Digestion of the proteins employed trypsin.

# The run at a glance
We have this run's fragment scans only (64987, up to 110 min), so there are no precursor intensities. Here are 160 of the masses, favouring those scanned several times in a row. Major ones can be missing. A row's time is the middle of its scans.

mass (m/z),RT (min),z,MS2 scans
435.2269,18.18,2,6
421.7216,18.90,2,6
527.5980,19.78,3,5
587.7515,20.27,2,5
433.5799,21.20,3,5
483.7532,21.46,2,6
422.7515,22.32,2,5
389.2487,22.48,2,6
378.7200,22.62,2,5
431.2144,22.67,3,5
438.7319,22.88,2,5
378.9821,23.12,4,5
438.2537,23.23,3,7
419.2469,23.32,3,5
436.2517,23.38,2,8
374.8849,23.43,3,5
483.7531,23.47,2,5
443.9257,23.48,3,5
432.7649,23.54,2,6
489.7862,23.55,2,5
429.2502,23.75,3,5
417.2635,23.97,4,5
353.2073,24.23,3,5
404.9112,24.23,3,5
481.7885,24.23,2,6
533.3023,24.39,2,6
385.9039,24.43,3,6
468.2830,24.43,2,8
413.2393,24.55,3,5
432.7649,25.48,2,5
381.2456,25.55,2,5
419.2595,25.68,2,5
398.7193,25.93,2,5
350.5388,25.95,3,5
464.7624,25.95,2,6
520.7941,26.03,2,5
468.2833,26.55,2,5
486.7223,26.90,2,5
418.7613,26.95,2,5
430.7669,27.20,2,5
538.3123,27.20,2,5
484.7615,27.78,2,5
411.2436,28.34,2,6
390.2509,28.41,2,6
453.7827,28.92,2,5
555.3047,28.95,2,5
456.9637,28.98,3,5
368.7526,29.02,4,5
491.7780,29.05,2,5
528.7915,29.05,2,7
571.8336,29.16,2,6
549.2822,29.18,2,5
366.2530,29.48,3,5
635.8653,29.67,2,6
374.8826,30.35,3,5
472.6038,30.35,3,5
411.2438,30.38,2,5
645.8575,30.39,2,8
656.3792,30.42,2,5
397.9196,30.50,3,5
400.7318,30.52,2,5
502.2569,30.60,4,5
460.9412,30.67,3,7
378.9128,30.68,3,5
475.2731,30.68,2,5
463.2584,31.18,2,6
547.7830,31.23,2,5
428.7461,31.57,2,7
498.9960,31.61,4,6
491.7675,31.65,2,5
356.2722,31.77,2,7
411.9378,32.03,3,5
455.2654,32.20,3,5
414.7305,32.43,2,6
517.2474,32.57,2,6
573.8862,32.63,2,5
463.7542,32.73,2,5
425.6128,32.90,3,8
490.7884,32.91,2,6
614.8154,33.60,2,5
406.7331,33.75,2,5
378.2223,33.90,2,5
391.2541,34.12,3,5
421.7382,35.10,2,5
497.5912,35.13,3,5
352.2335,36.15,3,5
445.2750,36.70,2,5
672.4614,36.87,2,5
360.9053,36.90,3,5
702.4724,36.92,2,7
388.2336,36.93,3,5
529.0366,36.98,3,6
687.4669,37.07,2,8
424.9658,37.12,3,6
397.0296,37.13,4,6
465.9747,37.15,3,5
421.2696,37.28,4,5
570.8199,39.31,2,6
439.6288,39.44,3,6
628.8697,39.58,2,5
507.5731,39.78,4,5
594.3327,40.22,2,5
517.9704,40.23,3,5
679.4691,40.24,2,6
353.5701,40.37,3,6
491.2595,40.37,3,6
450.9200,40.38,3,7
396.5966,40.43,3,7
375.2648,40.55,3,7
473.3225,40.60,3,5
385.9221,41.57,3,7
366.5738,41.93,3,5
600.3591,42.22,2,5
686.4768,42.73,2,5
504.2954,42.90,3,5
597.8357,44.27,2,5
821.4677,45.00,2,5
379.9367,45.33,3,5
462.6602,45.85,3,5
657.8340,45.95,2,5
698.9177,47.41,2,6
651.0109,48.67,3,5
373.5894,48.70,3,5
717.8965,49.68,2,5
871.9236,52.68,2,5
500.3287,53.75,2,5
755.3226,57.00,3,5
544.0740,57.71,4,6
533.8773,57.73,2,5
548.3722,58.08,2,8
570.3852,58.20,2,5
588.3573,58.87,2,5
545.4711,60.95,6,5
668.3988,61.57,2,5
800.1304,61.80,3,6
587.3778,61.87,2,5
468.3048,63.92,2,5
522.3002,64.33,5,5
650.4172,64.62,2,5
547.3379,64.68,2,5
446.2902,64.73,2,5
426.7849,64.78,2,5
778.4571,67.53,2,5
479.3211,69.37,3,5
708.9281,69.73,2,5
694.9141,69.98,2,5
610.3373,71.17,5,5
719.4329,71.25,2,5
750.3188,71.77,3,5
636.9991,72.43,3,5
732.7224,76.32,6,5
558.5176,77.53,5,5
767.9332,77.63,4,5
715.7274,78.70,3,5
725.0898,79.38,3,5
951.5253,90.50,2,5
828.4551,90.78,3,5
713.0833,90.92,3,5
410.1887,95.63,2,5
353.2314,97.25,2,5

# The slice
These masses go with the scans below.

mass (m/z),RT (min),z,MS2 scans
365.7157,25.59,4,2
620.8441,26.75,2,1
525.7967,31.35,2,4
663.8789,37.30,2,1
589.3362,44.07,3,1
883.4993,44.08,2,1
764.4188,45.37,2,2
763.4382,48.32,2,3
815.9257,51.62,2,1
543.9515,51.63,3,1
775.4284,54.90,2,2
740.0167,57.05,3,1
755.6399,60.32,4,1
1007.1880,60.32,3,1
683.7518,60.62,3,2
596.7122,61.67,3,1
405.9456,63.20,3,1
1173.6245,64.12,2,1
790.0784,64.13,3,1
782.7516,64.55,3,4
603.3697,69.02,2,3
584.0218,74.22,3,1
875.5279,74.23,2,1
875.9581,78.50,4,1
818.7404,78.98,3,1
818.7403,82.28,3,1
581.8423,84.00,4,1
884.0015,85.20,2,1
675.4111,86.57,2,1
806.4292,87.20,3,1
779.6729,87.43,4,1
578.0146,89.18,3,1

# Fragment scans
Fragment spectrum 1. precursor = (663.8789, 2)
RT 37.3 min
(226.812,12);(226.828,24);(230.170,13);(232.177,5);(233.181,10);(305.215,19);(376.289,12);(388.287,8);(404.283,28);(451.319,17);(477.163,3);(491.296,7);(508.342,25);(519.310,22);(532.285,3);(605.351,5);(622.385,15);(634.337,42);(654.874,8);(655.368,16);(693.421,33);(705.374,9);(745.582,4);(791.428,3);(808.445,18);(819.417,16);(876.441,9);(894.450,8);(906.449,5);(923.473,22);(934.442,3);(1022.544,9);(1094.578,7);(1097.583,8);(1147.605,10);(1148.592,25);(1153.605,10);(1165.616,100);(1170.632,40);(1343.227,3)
Fragment assignments:
y1 +K(tmtpro) 451.319
y2 +G 508.342
y3 +N 622.385
y4 +A 693.421
y5 +D 808.445
y6 +D 923.473
b1 +(tmtpro)-V 404.283
b2 +D 519.310
b3 +D 634.337
b4 +A 705.374
b5 +N 819.417
b6 +G 876.441
y5-NH3 791.428
y6-NH3 906.449
a1 376.289
precursor-H2O^2 654.874
precursor-NH3^2 655.368
cleaved tag 305.215
Possible peptides:
* (tmtpro)-VDDANGK(tmtpro) - 99%

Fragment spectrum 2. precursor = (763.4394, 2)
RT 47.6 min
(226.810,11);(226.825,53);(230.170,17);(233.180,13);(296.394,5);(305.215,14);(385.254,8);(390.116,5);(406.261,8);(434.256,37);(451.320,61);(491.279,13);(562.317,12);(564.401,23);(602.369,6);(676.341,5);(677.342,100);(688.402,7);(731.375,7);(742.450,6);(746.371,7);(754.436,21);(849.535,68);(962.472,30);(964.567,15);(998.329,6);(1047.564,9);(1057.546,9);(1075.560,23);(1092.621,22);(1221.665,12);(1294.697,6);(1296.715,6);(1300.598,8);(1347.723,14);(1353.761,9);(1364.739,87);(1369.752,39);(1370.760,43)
Fragment assignments:
y1 +K(tmtpro) 451.320
y2 +L 564.401
y5 +SPT 849.535
y6 +D 964.567
y8 +GA 1092.621
b1 +(tmtpro)-E 434.256
b2 +G 491.279
b3 +A 562.317
b4 +D 677.342
b7 +SPT 962.472
b8 +L 1075.560
b5-H2O 746.371
b8-H2O 1057.546
a1 406.261
a8 1047.564
precursor-H2O^2 754.436
cleaved tag 305.215
Possible peptides:
* (tmtpro)-EGADSPTLK(tmtpro) - 99%

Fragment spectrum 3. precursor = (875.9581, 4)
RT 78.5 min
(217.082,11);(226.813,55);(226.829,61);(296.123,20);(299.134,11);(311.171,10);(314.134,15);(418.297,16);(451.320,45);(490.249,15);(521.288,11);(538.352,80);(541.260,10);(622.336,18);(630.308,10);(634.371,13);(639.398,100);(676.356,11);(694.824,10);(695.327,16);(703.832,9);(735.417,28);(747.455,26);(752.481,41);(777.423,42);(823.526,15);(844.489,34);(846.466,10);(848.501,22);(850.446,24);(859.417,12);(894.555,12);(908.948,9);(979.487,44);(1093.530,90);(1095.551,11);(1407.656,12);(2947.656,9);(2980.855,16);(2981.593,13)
Fragment assignments:
y1 +K(tmtpro) 451.320
y2 +S 538.352
y3 +T 639.398
y4 +L 752.481
y5 +A 823.526
y6 +A 894.555
b2 +(tmtpro)-SE 521.288
b3 +T 622.336
b4 +L 735.417
b5 +D 850.446
b6 +E 979.487
b7 +N 1093.530
int(SE) 217.082
int(PSE-H2O) 296.123
int(NPS) 299.134
int(PSE) 314.134
int(PSEVQ) 541.260
Possible peptides:
* (tmtpro)-SETLDENPSEVQTVLQSTQSEAALTSK(tmtpro) - 90%

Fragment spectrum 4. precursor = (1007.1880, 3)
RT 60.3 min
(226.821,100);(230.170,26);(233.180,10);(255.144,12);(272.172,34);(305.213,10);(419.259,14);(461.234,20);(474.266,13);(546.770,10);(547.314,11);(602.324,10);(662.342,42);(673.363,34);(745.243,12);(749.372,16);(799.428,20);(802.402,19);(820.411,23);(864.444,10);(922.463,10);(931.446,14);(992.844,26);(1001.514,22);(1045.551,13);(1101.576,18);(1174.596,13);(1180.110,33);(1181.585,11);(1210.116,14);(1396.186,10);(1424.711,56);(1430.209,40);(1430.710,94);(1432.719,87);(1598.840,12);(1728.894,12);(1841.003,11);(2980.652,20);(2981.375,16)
Fragment assignments:
y2 +PR 272.172
y4 +TT 474.266
y5 +Q 602.324
y6 +A 673.363
y7 +E 802.402
y8 +E 931.446
y11^2 +FSK(tmtpro) 799.428
b1 +(tmtpro)-N 419.259
b2 +Q 547.314
b3 +D 662.342
b4 +S 749.372
b5 +A 820.411
y2-NH3 255.144
precursor-NH3^3 1001.514
cleaved tag 305.213
Possible peptides:
* (tmtpro)-NQDSATTSALEFSK(tmtpro)EEAQTTPR - 99%

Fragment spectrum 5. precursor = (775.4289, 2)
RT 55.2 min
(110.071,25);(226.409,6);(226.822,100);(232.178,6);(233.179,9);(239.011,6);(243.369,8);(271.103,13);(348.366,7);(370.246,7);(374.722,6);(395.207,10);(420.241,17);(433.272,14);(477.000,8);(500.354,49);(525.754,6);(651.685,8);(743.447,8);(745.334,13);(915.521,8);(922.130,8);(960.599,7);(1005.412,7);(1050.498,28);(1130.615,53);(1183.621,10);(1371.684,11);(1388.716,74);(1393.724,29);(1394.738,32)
Fragment assignments:
y4 500.354
y6 +QD 743.447
y8 +TA 915.521
y11 +GSA 1130.615
b1 +(tmtpro)-D 420.241
b8 1050.498
y3-NH3 370.246
Possible peptides:
* (tmtpro)-DGSATAQDILVR - 75%

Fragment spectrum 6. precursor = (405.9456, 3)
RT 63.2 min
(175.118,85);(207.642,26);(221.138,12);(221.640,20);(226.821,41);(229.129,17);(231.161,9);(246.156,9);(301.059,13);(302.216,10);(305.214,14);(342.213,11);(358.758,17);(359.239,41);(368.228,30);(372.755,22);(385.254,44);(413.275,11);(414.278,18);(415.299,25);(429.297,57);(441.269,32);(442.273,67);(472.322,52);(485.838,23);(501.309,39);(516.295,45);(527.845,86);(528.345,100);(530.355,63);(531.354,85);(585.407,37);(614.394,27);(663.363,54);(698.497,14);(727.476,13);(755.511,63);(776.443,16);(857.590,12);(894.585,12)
Fragment assignments:
y1 +R 175.118
y2 +A 246.156
y3 +L 359.239
y4 +I 472.322
y5 +L 585.407
y6 +L 698.497
y7 +G 755.511
b1^2 +(tmtpro)-R 231.161
b4^2 +GLL 372.755
b5 +I 857.590
b5^2 429.297
b6^2 +L 485.838
y2-NH3 229.129
y3-NH3 342.213
b2-NH3 501.309
b3-NH3 614.394
b4-NH3 727.476
cleaved tag 305.214
Possible peptides:
* (tmtpro)-RGLLILAR - 99%
Probable second peptide in the scan: (tmtpro)-HLFMPIR/3 at m/z 406.58, with y3 385.254, y4 516.295, y5 663.363, y6 776.443

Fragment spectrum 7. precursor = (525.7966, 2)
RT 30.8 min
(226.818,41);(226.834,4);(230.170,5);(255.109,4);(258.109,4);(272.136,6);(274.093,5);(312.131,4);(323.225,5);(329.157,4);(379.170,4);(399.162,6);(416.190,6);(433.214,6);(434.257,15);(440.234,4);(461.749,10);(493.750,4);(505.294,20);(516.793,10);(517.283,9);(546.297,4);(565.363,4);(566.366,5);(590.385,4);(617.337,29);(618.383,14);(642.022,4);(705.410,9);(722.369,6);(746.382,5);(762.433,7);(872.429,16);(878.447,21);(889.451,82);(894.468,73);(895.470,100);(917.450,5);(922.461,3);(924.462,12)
Fragment assignments:
y4 433.214
y5 +L 546.297
y6 +A 617.337
b1 +(tmtpro)-E 434.257
b2 +A 505.294
b3 +L 618.383
b4 +S 705.410
b5 +G 762.433
y2-NH3 272.136
y3-NH3 329.157
y4-NH3 416.190
a3 590.385
precursor-H2O^2 516.793
precursor-NH3^2 517.283
Possible peptides:
* (tmtpro)-EALSGNR - 99%

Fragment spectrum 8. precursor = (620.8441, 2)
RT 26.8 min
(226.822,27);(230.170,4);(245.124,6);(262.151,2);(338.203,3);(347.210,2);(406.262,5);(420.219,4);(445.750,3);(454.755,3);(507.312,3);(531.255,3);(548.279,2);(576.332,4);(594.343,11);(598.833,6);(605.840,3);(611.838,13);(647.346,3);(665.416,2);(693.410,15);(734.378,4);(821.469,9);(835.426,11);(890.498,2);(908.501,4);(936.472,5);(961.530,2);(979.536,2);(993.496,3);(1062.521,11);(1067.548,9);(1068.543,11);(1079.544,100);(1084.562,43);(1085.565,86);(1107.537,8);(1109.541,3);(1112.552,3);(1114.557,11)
Fragment assignments:
y2 +SR 262.151
y4 +SA 420.219
y5 +Q 548.279
y6 +V 647.346
y7 +S 734.378
y8 +T 835.426
b1 +(tmtpro)-T 406.262
b2 +T 507.312
b3 +S 594.343
b4 +V 693.410
b5 +Q 821.469
b6 +S 908.501
b7 +A 979.536
y2-NH3 245.124
y5-NH3 531.255
b3-H2O 576.332
b6-H2O 890.498
b7-H2O 961.530
a4 665.416
precursor-H2O^2 611.838
Possible peptides:
* (tmtpro)-TTSVQSASR - 99%

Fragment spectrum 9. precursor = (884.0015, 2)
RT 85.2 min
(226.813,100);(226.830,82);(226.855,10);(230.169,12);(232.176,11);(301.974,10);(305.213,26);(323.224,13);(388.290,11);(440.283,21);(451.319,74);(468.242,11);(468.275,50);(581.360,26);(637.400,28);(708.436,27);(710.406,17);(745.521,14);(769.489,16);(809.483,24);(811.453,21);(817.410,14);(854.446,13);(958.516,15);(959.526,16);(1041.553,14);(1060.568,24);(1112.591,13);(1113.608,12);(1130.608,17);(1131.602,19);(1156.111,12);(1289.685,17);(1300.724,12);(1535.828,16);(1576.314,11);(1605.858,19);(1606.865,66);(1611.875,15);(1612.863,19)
Fragment assignments:
y1 +K(tmtpro) 451.319
y2 +W 637.400
y3 +A 708.436
y4 +T 809.483
b1 +(tmtpro)-Y 468.275
b2 +L 581.360
b3 +E 710.406
b4 +T 811.453
b5 +F 958.516
b7 +TA 1130.608
b6-H2O 1041.553
b7-H2O 1112.591
a1 440.283
cleaved tag 305.213
b5 13C 959.526
b7 13C 1131.602
Possible peptides:
* (tmtpro)-YLETFTAWK(tmtpro) - 99%

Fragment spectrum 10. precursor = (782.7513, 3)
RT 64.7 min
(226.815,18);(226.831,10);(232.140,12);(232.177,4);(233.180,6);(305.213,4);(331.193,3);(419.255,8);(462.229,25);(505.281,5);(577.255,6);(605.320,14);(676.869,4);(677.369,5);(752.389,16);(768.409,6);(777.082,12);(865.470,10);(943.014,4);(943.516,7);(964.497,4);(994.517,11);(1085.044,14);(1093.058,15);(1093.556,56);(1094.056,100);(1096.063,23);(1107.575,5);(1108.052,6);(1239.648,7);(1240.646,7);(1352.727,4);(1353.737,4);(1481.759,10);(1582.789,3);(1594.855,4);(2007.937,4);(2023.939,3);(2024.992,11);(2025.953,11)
Fragment assignments:
y2 +GR 232.140
y4 +TE 462.229
y5 +D 577.255
y6^2 +K(tmtpro) 505.281
y8 +TE 1239.648
y9 +I 1352.727
y9^2 676.869
y10 +E 1481.759
y11 +I 1594.855
y14^2 +GEF 964.497
b1 +(tmtpro)-N 419.255
b3 +GE 605.320
b4 +F 752.389
b5 +I 865.470
b6 +E 994.517
b11^2 943.014
precursor-NH3^3 777.082
cleaved tag 305.213
y9^2 13C 677.369
b11^2 13C 943.516
y8 13C 1240.646
y9 13C 1353.737
Possible peptides:
* (tmtpro)-NGEFIEITEK(tmtpro)DTEGR - 99%

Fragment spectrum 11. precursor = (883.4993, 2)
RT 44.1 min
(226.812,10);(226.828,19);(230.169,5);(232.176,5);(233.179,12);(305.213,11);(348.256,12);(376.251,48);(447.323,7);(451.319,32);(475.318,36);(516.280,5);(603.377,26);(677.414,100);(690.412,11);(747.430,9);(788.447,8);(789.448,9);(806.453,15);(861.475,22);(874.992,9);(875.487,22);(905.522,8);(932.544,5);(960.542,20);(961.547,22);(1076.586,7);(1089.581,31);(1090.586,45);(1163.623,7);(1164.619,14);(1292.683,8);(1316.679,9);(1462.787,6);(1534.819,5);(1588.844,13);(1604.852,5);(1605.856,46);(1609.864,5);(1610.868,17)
Fragment assignments:
y1 +K(tmtpro) 451.319
y3 +PE 677.414
y4 +E 806.453
y5 +V 905.522
y7 +GN 1076.586
y8 +S 1163.623
b1 +(tmtpro)-A 376.251
b2 +V 475.318
b3 +Q 603.377
b4 +S 690.412
b5 +G 747.430
b6 +N 861.475
b7 +V 960.542
b8 +E 1089.581
y4-H2O 788.447
a1 348.256
a2 447.323
a7 932.544
precursor-NH3^2 874.992
cleaved tag 305.213
b7 13C 961.547
Possible peptides:
* (tmtpro)-AVQSGNVEPEK(tmtpro) - 99%

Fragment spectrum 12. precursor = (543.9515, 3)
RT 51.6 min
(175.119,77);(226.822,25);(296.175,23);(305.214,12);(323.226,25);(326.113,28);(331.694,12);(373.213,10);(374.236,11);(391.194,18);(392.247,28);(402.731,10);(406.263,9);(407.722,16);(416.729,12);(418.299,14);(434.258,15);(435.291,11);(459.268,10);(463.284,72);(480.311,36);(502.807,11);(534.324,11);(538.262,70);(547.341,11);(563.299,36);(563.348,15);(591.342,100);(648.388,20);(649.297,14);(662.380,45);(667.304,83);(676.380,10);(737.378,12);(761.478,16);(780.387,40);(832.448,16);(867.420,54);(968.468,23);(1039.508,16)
Fragment assignments:
y1 +R 175.119
y3 +SE 391.194
y4 +F 538.262
y5 +E 667.304
y6 +L 780.387
y7 +S 867.420
y8 +T 968.468
y9 +A 1039.508
b1 +(tmtpro)-S 392.247
b2 +A 463.284
b3 +Q 591.342
b4 +A 662.380
y5-H2O 649.297
b6-H2O 832.448
a2 435.291
a3 563.348
cleaved tag 305.214
Possible peptides:
* (tmtpro)-SAQATSLEFSER - 99%

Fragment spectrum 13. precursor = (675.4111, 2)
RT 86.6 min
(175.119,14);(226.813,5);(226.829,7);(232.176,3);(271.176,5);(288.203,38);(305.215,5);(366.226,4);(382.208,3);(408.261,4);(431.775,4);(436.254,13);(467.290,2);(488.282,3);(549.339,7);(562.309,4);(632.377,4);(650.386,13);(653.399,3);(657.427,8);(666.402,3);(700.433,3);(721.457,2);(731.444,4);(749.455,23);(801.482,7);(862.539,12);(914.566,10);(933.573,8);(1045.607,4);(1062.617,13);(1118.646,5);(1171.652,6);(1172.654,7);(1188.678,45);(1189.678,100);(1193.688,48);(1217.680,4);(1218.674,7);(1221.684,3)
Fragment assignments:
y1 +R 175.119
y2 +I 288.203
y4 +AE 488.282
y6 +VI 700.433
y7 +T 801.482
y8 +L 914.566
b1 +(tmtpro)-M 436.254
b2 +L 549.339
b3 +T 650.386
b4 +V 749.455
b5 +I 862.539
b6 +A 933.573
b7 +E 1062.617
y2-NH3 271.176
b3-H2O 632.377
b4-H2O 731.444
a1 408.261
a4 721.457
precursor-H2O^2 666.402
cleaved tag 305.215
Possible peptides:
* (tmtpro)-MLTVIAEIR - 99%

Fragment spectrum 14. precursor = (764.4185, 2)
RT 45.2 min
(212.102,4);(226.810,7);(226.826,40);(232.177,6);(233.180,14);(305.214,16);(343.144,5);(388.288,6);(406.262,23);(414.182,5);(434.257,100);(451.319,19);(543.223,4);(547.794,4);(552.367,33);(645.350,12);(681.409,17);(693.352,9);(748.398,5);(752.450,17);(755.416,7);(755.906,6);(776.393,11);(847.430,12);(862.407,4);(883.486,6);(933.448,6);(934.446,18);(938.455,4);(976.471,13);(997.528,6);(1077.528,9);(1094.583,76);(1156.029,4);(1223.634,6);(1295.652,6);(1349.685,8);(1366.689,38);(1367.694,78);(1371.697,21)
Fragment assignments:
y1 +K(tmtpro) 451.319
y2 +T 552.367
y3 +E 681.409
y4 +A 752.450
y5 +M 883.486
y6 +N 997.528
y7 +P 1094.583
y7^2 547.794
b1 +(tmtpro)-E 434.257
b3 +PN 645.350
b4 +M 776.393
b5 +A 847.430
b6 +E 976.471
b7 +T 1077.528
a1 406.262
a4 748.398
precursor-H2O^2 755.416
precursor-NH3^2 755.906
int(PN) 212.102
int(PNM) 343.144
int(PNMA) 414.182
int(PNMAE) 543.223
cleaved tag 305.214
Possible peptides:
* (tmtpro)-EPNMAETK(tmtpro) - 99%

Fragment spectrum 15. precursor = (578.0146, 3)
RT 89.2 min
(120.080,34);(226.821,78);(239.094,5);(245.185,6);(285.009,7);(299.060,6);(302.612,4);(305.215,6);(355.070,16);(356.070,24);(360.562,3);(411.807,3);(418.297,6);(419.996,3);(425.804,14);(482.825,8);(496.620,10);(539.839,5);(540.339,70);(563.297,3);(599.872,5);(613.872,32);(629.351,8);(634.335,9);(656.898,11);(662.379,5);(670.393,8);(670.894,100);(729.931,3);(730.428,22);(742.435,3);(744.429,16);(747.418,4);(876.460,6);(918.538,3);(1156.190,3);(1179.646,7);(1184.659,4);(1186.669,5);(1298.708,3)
Fragment assignments:
y2 +IL 245.185
b1 +(tmtpro)-L 418.297
b2^2 +K(tmtpro) 425.804
b3^2 +N 482.825
b4^2 +D 540.339
b5^2 +F 613.872
b6^2 +N 670.894
b7^2 +F 744.429
b6-NH3^2 662.379
immonium F 120.080
cleaved tag 305.215
Possible peptides:
* (tmtpro)-LK(tmtpro)NDFNFIL - 99%

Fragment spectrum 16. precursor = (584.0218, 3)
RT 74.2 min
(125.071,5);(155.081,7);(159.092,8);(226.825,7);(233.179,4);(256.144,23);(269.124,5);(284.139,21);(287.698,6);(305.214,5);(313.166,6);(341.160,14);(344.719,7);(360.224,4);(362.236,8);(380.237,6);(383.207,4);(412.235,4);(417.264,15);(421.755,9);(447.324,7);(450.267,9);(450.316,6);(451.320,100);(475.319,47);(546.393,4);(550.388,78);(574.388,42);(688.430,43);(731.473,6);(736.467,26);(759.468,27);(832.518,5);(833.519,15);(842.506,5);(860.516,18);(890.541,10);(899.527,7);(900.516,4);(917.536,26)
Fragment assignments:
y1 +K(tmtpro) 451.320
y2 +V 550.388
y3 +W 736.467
y4 +P 833.519
y4^2 417.264
y5 +G 890.541
b1 +(tmtpro)-G 362.236
b2 +L 475.319
b3 +V 574.388
b4 +N 688.430
b5 +A 759.468
b6 +T 860.516
b7 +G 917.536
y3-NH3^2 360.224
b6-H2O 842.506
b7-H2O 899.527
b7-NH3 900.516
a2 447.324
a3 546.393
a5 731.473
a6 832.518
int(GP) 155.081
int(PW-CO) 256.144
int(PW) 284.139
int(GPW) 341.160
int(PWV) 383.207
immonium W 159.092
cleaved tag 305.214
Possible peptides:
* (tmtpro)-GLVNATGPWVK(tmtpro) - 99%

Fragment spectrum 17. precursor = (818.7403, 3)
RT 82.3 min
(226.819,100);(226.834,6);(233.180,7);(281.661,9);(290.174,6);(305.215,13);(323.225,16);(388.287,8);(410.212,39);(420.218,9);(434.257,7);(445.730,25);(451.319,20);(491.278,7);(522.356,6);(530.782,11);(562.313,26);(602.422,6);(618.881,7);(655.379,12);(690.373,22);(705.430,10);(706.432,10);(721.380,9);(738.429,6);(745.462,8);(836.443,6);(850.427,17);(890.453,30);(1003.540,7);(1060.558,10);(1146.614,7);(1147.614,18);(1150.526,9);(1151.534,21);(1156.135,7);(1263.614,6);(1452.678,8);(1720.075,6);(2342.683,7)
Fragment assignments:
y4 420.218
y7 +TSI 721.380
y8 +Q(deam) 850.427
y11 +DNA 1150.526
y12 +L 1263.614
b1 +(tmtpro)-E 434.257
b2 +G 491.278
b3 +A 562.313
b4 +Q 690.373
b6 +EA 890.453
b7 +L 1003.540
b8 +G 1060.558
cleaved tag 305.215
Possible peptides:
* (tmtpro)-EGAQEALGMLDNAQ(deam)TSISGTR - 98%

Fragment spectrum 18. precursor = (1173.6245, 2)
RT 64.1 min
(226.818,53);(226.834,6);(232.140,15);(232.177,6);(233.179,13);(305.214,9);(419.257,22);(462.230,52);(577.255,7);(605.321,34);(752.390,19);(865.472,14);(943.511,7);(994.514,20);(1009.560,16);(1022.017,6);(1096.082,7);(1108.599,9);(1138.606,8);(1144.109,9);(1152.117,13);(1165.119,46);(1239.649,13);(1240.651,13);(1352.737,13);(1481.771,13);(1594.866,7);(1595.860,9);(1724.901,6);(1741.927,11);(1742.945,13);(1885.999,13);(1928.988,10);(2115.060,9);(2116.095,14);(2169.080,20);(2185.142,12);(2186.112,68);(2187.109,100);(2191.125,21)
Same neutral mass as scan 10, in a different charge state. Recurring here: that scan's b6, y2, y4, y5, y8, y9, y10 and y11.
Fragment assignments:
y2 +GR 232.140
y4 +TE 462.230
y5 +D 577.255
y6 +K(tmtpro) 1009.560
y7 +E 1138.606
y8 +T 1239.649
y9 +I 1352.737
y10 +E 1481.771
y11 +I 1594.866
y12 +F 1741.927
b1 +(tmtpro)-N 419.257
b3 +GE 605.321
b4 +F 752.390
b5 +I 865.472
b6 +E 994.514
y12-NH3 1724.901
precursor-NH3^2 1165.119
cleaved tag 305.214
y8 13C 1240.651
y11 13C 1595.860
y12 13C 1742.945
Possible peptides:
* (tmtpro)-NGEFIEITEK(tmtpro)DTEGR - 99%

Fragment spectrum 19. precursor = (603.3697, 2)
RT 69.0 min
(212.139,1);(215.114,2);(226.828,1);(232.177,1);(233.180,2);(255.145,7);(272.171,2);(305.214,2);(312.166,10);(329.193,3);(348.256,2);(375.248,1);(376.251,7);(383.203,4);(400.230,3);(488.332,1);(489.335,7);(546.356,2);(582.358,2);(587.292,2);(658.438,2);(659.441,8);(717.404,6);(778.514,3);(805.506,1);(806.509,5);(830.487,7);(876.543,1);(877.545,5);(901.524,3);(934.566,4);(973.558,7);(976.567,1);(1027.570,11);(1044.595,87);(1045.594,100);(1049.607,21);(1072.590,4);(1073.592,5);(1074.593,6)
Fragment assignments:
y2 +PR 272.171
y3 +G 329.193
y4 +A 400.230
y7 +IGF 717.404
y8 +L 830.487
b1 +(tmtpro)-A 376.251
b2 +L 489.335
b4 +IG 659.441
b5 +F 806.509
b6 +A 877.545
b7 +G 934.566
y2-NH3 255.145
y3-NH3 312.166
y4-NH3 383.203
y6-NH3 587.292
a1 348.256
a5 778.514
cleaved tag 305.214
Possible peptides:
* (tmtpro)-ALIGFAGPR - 99%

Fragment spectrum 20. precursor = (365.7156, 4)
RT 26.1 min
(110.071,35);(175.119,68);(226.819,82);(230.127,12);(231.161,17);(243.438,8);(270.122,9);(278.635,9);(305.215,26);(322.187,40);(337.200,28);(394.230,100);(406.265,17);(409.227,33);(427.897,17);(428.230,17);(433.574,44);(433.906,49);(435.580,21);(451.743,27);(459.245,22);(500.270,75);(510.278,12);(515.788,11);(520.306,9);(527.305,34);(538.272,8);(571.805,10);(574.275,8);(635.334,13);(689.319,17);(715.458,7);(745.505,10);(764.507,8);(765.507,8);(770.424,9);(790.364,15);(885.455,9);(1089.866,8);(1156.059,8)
Fragment assignments:
y1 +R 175.119
y7^2 394.230
y8^2 +D 451.743
y9^2 +P 500.270
b1^2 +(tmtpro)-R 231.161
b3^2 +PD 337.200
b5^2 +GS 409.227
b7^2 +VN 515.788
y4-NH3 527.305
y7-NH3 770.424
y8-NH3 885.455
cleaved tag 305.215
Possible peptides:
* (tmtpro)-RPDGSVNVRR - 99%

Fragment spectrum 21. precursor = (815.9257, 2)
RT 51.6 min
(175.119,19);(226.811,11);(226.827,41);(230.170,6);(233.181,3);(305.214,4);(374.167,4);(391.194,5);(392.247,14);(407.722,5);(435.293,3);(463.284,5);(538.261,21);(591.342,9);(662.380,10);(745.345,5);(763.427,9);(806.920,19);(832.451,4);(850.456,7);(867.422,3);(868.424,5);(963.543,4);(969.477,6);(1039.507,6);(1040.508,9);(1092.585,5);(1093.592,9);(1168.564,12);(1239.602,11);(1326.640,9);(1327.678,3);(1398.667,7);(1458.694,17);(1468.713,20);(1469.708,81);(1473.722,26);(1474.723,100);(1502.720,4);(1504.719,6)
Fragment assignments:
y1 +R 175.119
y3 +SE 391.194
y4 +F 538.261
y7 +SLE 867.422
y9 +AT 1039.507
b1 +(tmtpro)-S 392.247
b2 +A 463.284
b3 +Q 591.342
b4 +A 662.380
b5 +T 763.427
b6 +S 850.456
b7 +L 963.543
b8 +E 1092.585
y3-NH3 374.167
b6-H2O 832.451
a2 435.293
cleaved tag 305.214
y7 13C 868.424
y9 13C 1040.508
b8 13C 1093.592
Possible peptides:
* (tmtpro)-SAQATSLEFSER at M+1 - 99%

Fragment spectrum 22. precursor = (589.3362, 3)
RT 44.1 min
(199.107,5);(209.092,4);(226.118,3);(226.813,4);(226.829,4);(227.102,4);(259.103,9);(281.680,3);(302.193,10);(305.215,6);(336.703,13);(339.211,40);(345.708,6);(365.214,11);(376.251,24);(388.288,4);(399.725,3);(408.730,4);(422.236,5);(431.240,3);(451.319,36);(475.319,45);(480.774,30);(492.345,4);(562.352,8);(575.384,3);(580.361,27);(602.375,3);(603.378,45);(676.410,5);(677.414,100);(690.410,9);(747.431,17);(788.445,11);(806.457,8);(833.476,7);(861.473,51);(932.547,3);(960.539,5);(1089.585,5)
Same neutral mass as scan 11, in a different charge state and at about the same time. The peaks in common include that scan's b4, b5, b6, b7, b8, y1, y3 and y4.
Fragment assignments:
y1 +K(tmtpro) 451.319
y2 +E 580.361
y3 +P 677.414
y3^2 339.211
y4 +E 806.457
b1 +(tmtpro)-A 376.251
b2 +V 475.319
b3 +Q 603.378
b4 +S 690.410
b5 +G 747.431
b6 +N 861.473
b7 +V 960.539
b8 +E 1089.585
y2-H2O 562.352
y2-H2O^2 281.680
y4-H2O 788.445
a3 575.384
a6 833.476
a7 932.547
int(EP-CO) 199.107
int(EP-H2O) 209.092
int(EP) 227.102
int(SGN) 259.103
cleaved tag 305.215
Possible peptides:
* (tmtpro)-AVQSGNVEPEK(tmtpro) - 99%

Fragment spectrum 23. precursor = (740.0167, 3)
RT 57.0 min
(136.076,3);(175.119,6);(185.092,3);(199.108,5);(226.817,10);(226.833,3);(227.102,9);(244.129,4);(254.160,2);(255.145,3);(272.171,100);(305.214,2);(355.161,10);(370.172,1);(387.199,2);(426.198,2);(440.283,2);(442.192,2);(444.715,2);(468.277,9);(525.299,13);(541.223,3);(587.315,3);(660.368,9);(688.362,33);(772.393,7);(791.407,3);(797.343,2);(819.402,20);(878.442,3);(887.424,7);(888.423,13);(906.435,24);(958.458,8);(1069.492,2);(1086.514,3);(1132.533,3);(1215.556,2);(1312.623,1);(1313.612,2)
Fragment assignments:
y1 +R 175.119
y2 +P 272.171
y3 +D 387.199
y5 +SI 587.315
y7 +GQ 772.393
y8 +D 887.424
y9 +A 958.458
y10 +Q 1086.514
y11 +E 1215.556
y12 +P 1312.623
b1 +(tmtpro)-Y 468.277
b2 +G 525.299
b3 +Y 688.362
b4 +M 819.402
b5 +S 906.435
b7 +PE 1132.533
y2-H2O 254.160
y2-NH3 255.145
y3-NH3 370.172
y10-NH3 1069.492
b5-H2O 888.423
b9-H2O 1313.612
a1 440.283
a3 660.368
a4 791.407
a5 878.442
int(SP) 185.092
int(PE-CO) 199.108
int(PE) 227.102
int(PEQ) 355.161
int(PEQA) 426.198
int(SPEQ) 442.192
int(PEQAD) 541.223
immonium Y 136.076
cleaved tag 305.214
Possible peptides:
* (tmtpro)-YGYMSPEQADGQSIDPR - 99%

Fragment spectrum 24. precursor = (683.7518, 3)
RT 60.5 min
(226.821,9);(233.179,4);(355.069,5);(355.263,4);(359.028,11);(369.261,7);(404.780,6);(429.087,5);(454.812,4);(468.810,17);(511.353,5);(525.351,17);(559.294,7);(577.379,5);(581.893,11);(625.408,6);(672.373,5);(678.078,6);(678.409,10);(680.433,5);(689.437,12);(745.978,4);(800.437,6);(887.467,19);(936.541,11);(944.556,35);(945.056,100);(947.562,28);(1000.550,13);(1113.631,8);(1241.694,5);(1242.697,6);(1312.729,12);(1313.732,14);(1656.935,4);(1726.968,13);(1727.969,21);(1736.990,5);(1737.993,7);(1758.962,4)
Fragment assignments:
y4 559.294
y5 +I 672.373
y6 +Q 800.437
y7 +S 887.467
y8 +L 1000.550
y9 +L 1113.631
y10 +Q 1241.694
y11 +A 1312.729
b1^2 +(tmtpro)-K(tmtpro) 369.261
b2^2 +A 404.780
b3^2 +Q 468.810
b4^2 +L 525.351
b5^2 +L 581.893
b6^2 +S 625.408
b7^2 +Q 689.437
b8^2 +I 745.978
b7-H2O^2 680.433
precursor-NH3^3 678.078
precursor-NH3^3 13C 678.409
y10 13C 1242.697
y11 13C 1313.732
Possible peptides:
* (tmtpro)-K(tmtpro)AQLLSQIQQQR - 99%

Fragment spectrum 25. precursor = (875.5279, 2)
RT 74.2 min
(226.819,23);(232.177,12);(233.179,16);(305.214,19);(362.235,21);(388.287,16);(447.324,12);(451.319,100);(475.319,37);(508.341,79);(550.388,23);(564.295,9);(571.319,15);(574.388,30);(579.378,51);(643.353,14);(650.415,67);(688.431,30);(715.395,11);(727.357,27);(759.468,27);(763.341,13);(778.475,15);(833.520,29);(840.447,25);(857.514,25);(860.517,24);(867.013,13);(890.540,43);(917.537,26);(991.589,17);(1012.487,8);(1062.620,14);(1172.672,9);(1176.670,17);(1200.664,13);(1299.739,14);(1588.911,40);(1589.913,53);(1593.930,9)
Same neutral mass as scan 16, in a different charge state and at about the same time. The peaks in common include that scan's b4, b5, b6, b7, y1, y2, y4 and y5.
Fragment assignments:
y1 +K(tmtpro) 451.319
y2 +V 550.388
y4 +PW 833.520
y5 +G 890.540
y6 +T 991.589
y7 +A 1062.620
y8 +N 1176.670
b1 +(tmtpro)-G 362.235
b2 +L 475.319
b3 +V 574.388
b4 +N 688.431
b5 +A 759.468
b6 +T 860.517
b7 +G 917.537
b9 +PW 1200.664
b10 +V 1299.739
a2 447.324
a9 1172.672
precursor-NH3^2 867.013
cleaved tag 305.214
Possible peptides:
* (tmtpro)-GLVNATGPWVK(tmtpro) - 99%

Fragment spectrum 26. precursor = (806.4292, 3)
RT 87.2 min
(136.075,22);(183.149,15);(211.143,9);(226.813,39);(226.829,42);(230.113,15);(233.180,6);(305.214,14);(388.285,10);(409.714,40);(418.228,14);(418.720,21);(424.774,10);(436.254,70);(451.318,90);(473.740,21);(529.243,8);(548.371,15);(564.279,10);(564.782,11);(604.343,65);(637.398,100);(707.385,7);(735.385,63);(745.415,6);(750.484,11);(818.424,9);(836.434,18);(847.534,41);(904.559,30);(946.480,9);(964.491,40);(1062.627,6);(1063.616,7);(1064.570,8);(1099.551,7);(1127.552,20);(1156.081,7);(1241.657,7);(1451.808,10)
Fragment assignments:
y1 +K(tmtpro) 451.318
y2 +W 637.398
y3 +L 750.484
y4 +P 847.534
y5 +G 904.559
y7 +GT 1062.627
b1 +(tmtpro)-M 436.254
b3 +PA 604.343
b4 +M 735.385
b5 +T 836.434
b6 +Q 964.491
b7 +Y 1127.552
b5-H2O 818.424
b6-H2O 946.480
a4 707.385
int(PL-CO) 183.149
int(PL) 211.143
int(TQ) 230.113
int(PAMTQ) 529.243
immonium Y 136.075
cleaved tag 305.214
Possible peptides:
* (tmtpro)-MPAMTQYIDGTGPLWK(tmtpro) - 99%

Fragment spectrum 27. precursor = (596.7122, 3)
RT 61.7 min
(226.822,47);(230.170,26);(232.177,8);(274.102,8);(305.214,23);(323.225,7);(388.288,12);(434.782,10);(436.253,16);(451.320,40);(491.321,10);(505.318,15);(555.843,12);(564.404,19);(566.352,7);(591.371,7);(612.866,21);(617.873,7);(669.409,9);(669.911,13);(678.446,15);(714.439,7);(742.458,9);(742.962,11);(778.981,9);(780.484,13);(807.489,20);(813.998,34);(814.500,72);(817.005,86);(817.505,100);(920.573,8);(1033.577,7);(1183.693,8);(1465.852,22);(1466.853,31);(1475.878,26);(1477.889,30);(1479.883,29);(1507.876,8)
Fragment assignments:
y1 +K(tmtpro) 451.320
y2 +L 564.404
y3 +N 678.446
y4 +E 807.489
y5 +I 920.573
b1 +(tmtpro)-M 436.253
b2^2 +K(tmtpro) 434.782
b3^2 +I 491.321
b4^2 +E 555.843
b5^2 +N 612.866
b6^2 +L 669.409
cleaved tag 305.214
b6^2 13C 669.911
Possible peptides:
* (tmtpro)-MK(tmtpro)IENLK(tmtpro) - 99%

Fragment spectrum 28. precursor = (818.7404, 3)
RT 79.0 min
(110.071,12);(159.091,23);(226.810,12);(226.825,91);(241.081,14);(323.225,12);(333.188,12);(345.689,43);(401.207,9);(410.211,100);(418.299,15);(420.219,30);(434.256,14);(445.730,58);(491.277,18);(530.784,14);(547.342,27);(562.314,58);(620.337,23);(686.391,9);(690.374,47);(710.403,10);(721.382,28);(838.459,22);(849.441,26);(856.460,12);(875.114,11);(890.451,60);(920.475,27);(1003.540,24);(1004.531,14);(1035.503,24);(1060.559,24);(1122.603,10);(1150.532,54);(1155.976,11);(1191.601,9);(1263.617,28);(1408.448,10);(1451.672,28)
Same precursor as scan 17, but 3 min earlier. A modification may sit on another residue here, which would move the fragments between the two sites. Shared peaks include that scan's b4, b6, b7, b8, y4, y7, y11 and y12.
Fragment assignments:
y3 +GTR 333.188
y4 +S 420.219
y6 +SI 620.337
y7 +T 721.382
y8 +Q 849.441
y9 +A 920.475
y10 +N(deam) 1035.503
y11 +D 1150.532
y12 +L 1263.617
y14 +GM 1451.672
b1 +(tmtpro)-E 434.256
b2 +G 491.277
b3 +A 562.314
b4 +Q 690.374
b6 +EA 890.451
b7 +L 1003.540
b8 +G 1060.559
b9 +M 1191.601
Possible peptides:
* (tmtpro)-EGAQEALGMLDN(deam)AQTSISGTR - 99%

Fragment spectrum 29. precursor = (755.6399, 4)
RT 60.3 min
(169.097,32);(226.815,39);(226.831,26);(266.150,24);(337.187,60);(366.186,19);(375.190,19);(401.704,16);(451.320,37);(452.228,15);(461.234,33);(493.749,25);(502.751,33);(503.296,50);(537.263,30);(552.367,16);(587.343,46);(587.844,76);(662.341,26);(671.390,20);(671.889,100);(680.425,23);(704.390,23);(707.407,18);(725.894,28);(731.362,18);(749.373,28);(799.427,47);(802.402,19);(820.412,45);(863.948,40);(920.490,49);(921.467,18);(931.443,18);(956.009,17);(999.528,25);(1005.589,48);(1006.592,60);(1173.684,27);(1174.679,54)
The same neutral mass as scan 4, at another charge and at about the same time. Shared peaks include that scan's b3, b4, b5, y7, y8 and y11^2.
Fragment assignments:
y6^2 337.187
y7 +E 802.402
y7^2 401.704
y8 +E 931.443
y10^2 +SK(tmtpro) 725.894
y11^2 +F 799.427
y12^2 +E 863.948
y13^2 +L 920.490
y14^2 +A 956.009
y15^2 +S 999.528
b3 +(tmtpro)-NQD 662.341
b4 +S 749.373
b5 +A 820.412
b6 +T 921.467
b4-H2O 731.362
Possible peptides:
* (tmtpro)-NQDSATTSALEFSK(tmtpro)EEAQTTPR - 99%

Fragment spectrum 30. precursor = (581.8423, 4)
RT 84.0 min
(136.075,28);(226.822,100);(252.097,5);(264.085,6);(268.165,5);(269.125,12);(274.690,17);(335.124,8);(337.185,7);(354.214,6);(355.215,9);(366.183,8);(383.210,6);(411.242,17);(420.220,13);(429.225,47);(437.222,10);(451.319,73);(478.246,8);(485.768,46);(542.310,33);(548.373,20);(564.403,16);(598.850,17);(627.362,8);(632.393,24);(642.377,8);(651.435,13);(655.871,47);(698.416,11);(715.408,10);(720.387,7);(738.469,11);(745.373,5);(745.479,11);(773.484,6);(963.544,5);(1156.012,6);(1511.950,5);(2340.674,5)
Fragment assignments:
y1 +K(tmtpro) 451.319
y2 +L 564.403
y3 +S 651.435
y4 +S 738.469
b4 720.387
b5^2 +H 429.225
b6^2 +L 485.768
b7^2 +L 542.310
b8^2 +L 598.850
b9^2 +G 627.362
b10^2 +G 655.871
b5-H2O^2 420.220
immonium Y 136.075
Possible peptides:
* (tmtpro)-NVDSHLLLGGLYSSLK(tmtpro) - 99%

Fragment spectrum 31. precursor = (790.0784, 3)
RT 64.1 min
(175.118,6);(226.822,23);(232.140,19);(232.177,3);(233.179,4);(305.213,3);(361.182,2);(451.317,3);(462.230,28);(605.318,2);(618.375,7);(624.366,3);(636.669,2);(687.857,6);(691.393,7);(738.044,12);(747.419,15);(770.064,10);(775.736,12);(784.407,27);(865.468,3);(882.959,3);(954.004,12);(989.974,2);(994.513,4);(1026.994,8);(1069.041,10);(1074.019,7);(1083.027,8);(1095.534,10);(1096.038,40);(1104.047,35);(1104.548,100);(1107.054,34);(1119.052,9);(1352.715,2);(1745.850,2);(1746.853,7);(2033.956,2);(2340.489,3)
Compared with scan 18, this peptide measures about 21.98 Da heavier. Shared peaks include scan 18's b3, b5, b6, y2 and y4.
Fragment assignments:
y1 +R 175.118
y2 +G 232.140
y3 +E 361.182
y4 +T 462.230
y9^2 687.857
b3 +(tmtpro)-NGE 605.318
b5 +FI 865.468
b6 +E 994.513
b11^2 954.004
b13^2 +TE 1069.041
y12-NH3 1746.853
precursor-NH3^3 784.407
cleaved tag 305.213
Possible peptides:
* (tmtpro)-NGEFIEITEK(tmtpro)DTEGR with a sodium ion in place of a proton (+21.982 Da) (unlocalised) - 90%

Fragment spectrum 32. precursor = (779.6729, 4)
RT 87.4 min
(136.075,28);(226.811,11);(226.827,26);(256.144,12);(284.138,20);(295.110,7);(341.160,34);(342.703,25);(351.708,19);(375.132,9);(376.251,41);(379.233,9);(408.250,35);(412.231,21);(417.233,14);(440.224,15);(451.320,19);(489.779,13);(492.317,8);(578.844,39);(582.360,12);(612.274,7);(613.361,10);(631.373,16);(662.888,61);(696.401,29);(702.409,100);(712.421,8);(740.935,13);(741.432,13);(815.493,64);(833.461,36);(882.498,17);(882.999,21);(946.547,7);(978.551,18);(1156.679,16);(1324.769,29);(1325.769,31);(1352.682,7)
Fragment assignments:
y1 +K(tmtpro) 451.320
y2 +M 582.360
y3 +N 696.401
y4 +H 833.461
y4^2 417.233
y5 +L 946.547
y7 +PL 1156.679
y7^2 578.844
y9 +PA 1324.769
y9^2 662.888
y10^2 +V 712.421
y11^2 +G 740.935
y13^2 +PW 882.498
b1 +(tmtpro)-A 376.251
b4 +PGT 631.373
b5 +A 702.409
b6 +I 815.493
b7 +Y 978.551
b11 1352.682
b4-H2O 613.361
int(PW-CO) 256.144
int(PW) 284.138
int(YM) 295.110
int(PWG) 341.160
int(MAGD) 375.132
int(PAPL) 379.233
int(PAPLL) 492.317
immonium Y 136.075
y11^2 13C 741.432
y13^2 13C 882.999
y9 13C 1325.769
Possible peptides:
* (tmtpro)-APGTAIYMAGDPWGVPAPLLHNMK(tmtpro) - 99%

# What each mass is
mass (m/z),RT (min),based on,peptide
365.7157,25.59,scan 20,(tmtpro)-RPDGSVNVRR
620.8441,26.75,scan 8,(tmtpro)-TTSVQSASR
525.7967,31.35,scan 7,(tmtpro)-EALSGNR
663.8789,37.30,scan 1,(tmtpro)-VDDANGK(tmtpro)
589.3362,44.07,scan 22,(tmtpro)-AVQSGNVEPEK(tmtpro)
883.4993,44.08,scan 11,(tmtpro)-AVQSGNVEPEK(tmtpro)
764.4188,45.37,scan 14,(tmtpro)-EPNMAETK(tmtpro)
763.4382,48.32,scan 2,(tmtpro)-EGADSPTLK(tmtpro)
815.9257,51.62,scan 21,(tmtpro)-SAQATSLEFSER at M+1
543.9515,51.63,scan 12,(tmtpro)-SAQATSLEFSER
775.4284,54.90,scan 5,(tmtpro)-DGSATAQDILVR (uncertain)
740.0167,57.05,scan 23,(tmtpro)-YGYMSPEQADGQSIDPR
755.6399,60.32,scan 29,(tmtpro)-NQDSATTSALEFSK(tmtpro)EEAQTTPR
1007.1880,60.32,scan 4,(tmtpro)-NQDSATTSALEFSK(tmtpro)EEAQTTPR
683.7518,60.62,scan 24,(tmtpro)-K(tmtpro)AQLLSQIQQQR
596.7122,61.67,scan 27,(tmtpro)-MK(tmtpro)IENLK(tmtpro)
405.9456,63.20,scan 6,(tmtpro)-RGLLILAR
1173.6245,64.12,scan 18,(tmtpro)-NGEFIEITEK(tmtpro)DTEGR
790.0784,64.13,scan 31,(tmtpro)-NGEFIEITEK(tmtpro)DTEGR with a sodium ion in place of a proton (+21.982 Da) (unlocalised)
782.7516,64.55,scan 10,(tmtpro)-NGEFIEITEK(tmtpro)DTEGR
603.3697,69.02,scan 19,(tmtpro)-ALIGFAGPR
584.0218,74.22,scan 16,(tmtpro)-GLVNATGPWVK(tmtpro)
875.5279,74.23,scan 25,(tmtpro)-GLVNATGPWVK(tmtpro)
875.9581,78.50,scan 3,(tmtpro)-SETLDENPSEVQTVLQSTQSEAALTSK(tmtpro)
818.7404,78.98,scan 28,(tmtpro)-EGAQEALGMLDN(deam)AQTSISGTR
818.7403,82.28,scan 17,(tmtpro)-EGAQEALGMLDNAQ(deam)TSISGTR
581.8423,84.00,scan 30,(tmtpro)-NVDSHLLLGGLYSSLK(tmtpro)
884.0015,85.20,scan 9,(tmtpro)-YLETFTAWK(tmtpro)
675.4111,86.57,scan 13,(tmtpro)-MLTVIAEIR
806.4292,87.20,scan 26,(tmtpro)-MPAMTQYIDGTGPLWK(tmtpro)
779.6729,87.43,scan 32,(tmtpro)-APGTAIYMAGDPWGVPAPLLHNMK(tmtpro)
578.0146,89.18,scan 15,(tmtpro)-LK(tmtpro)NDFNFIL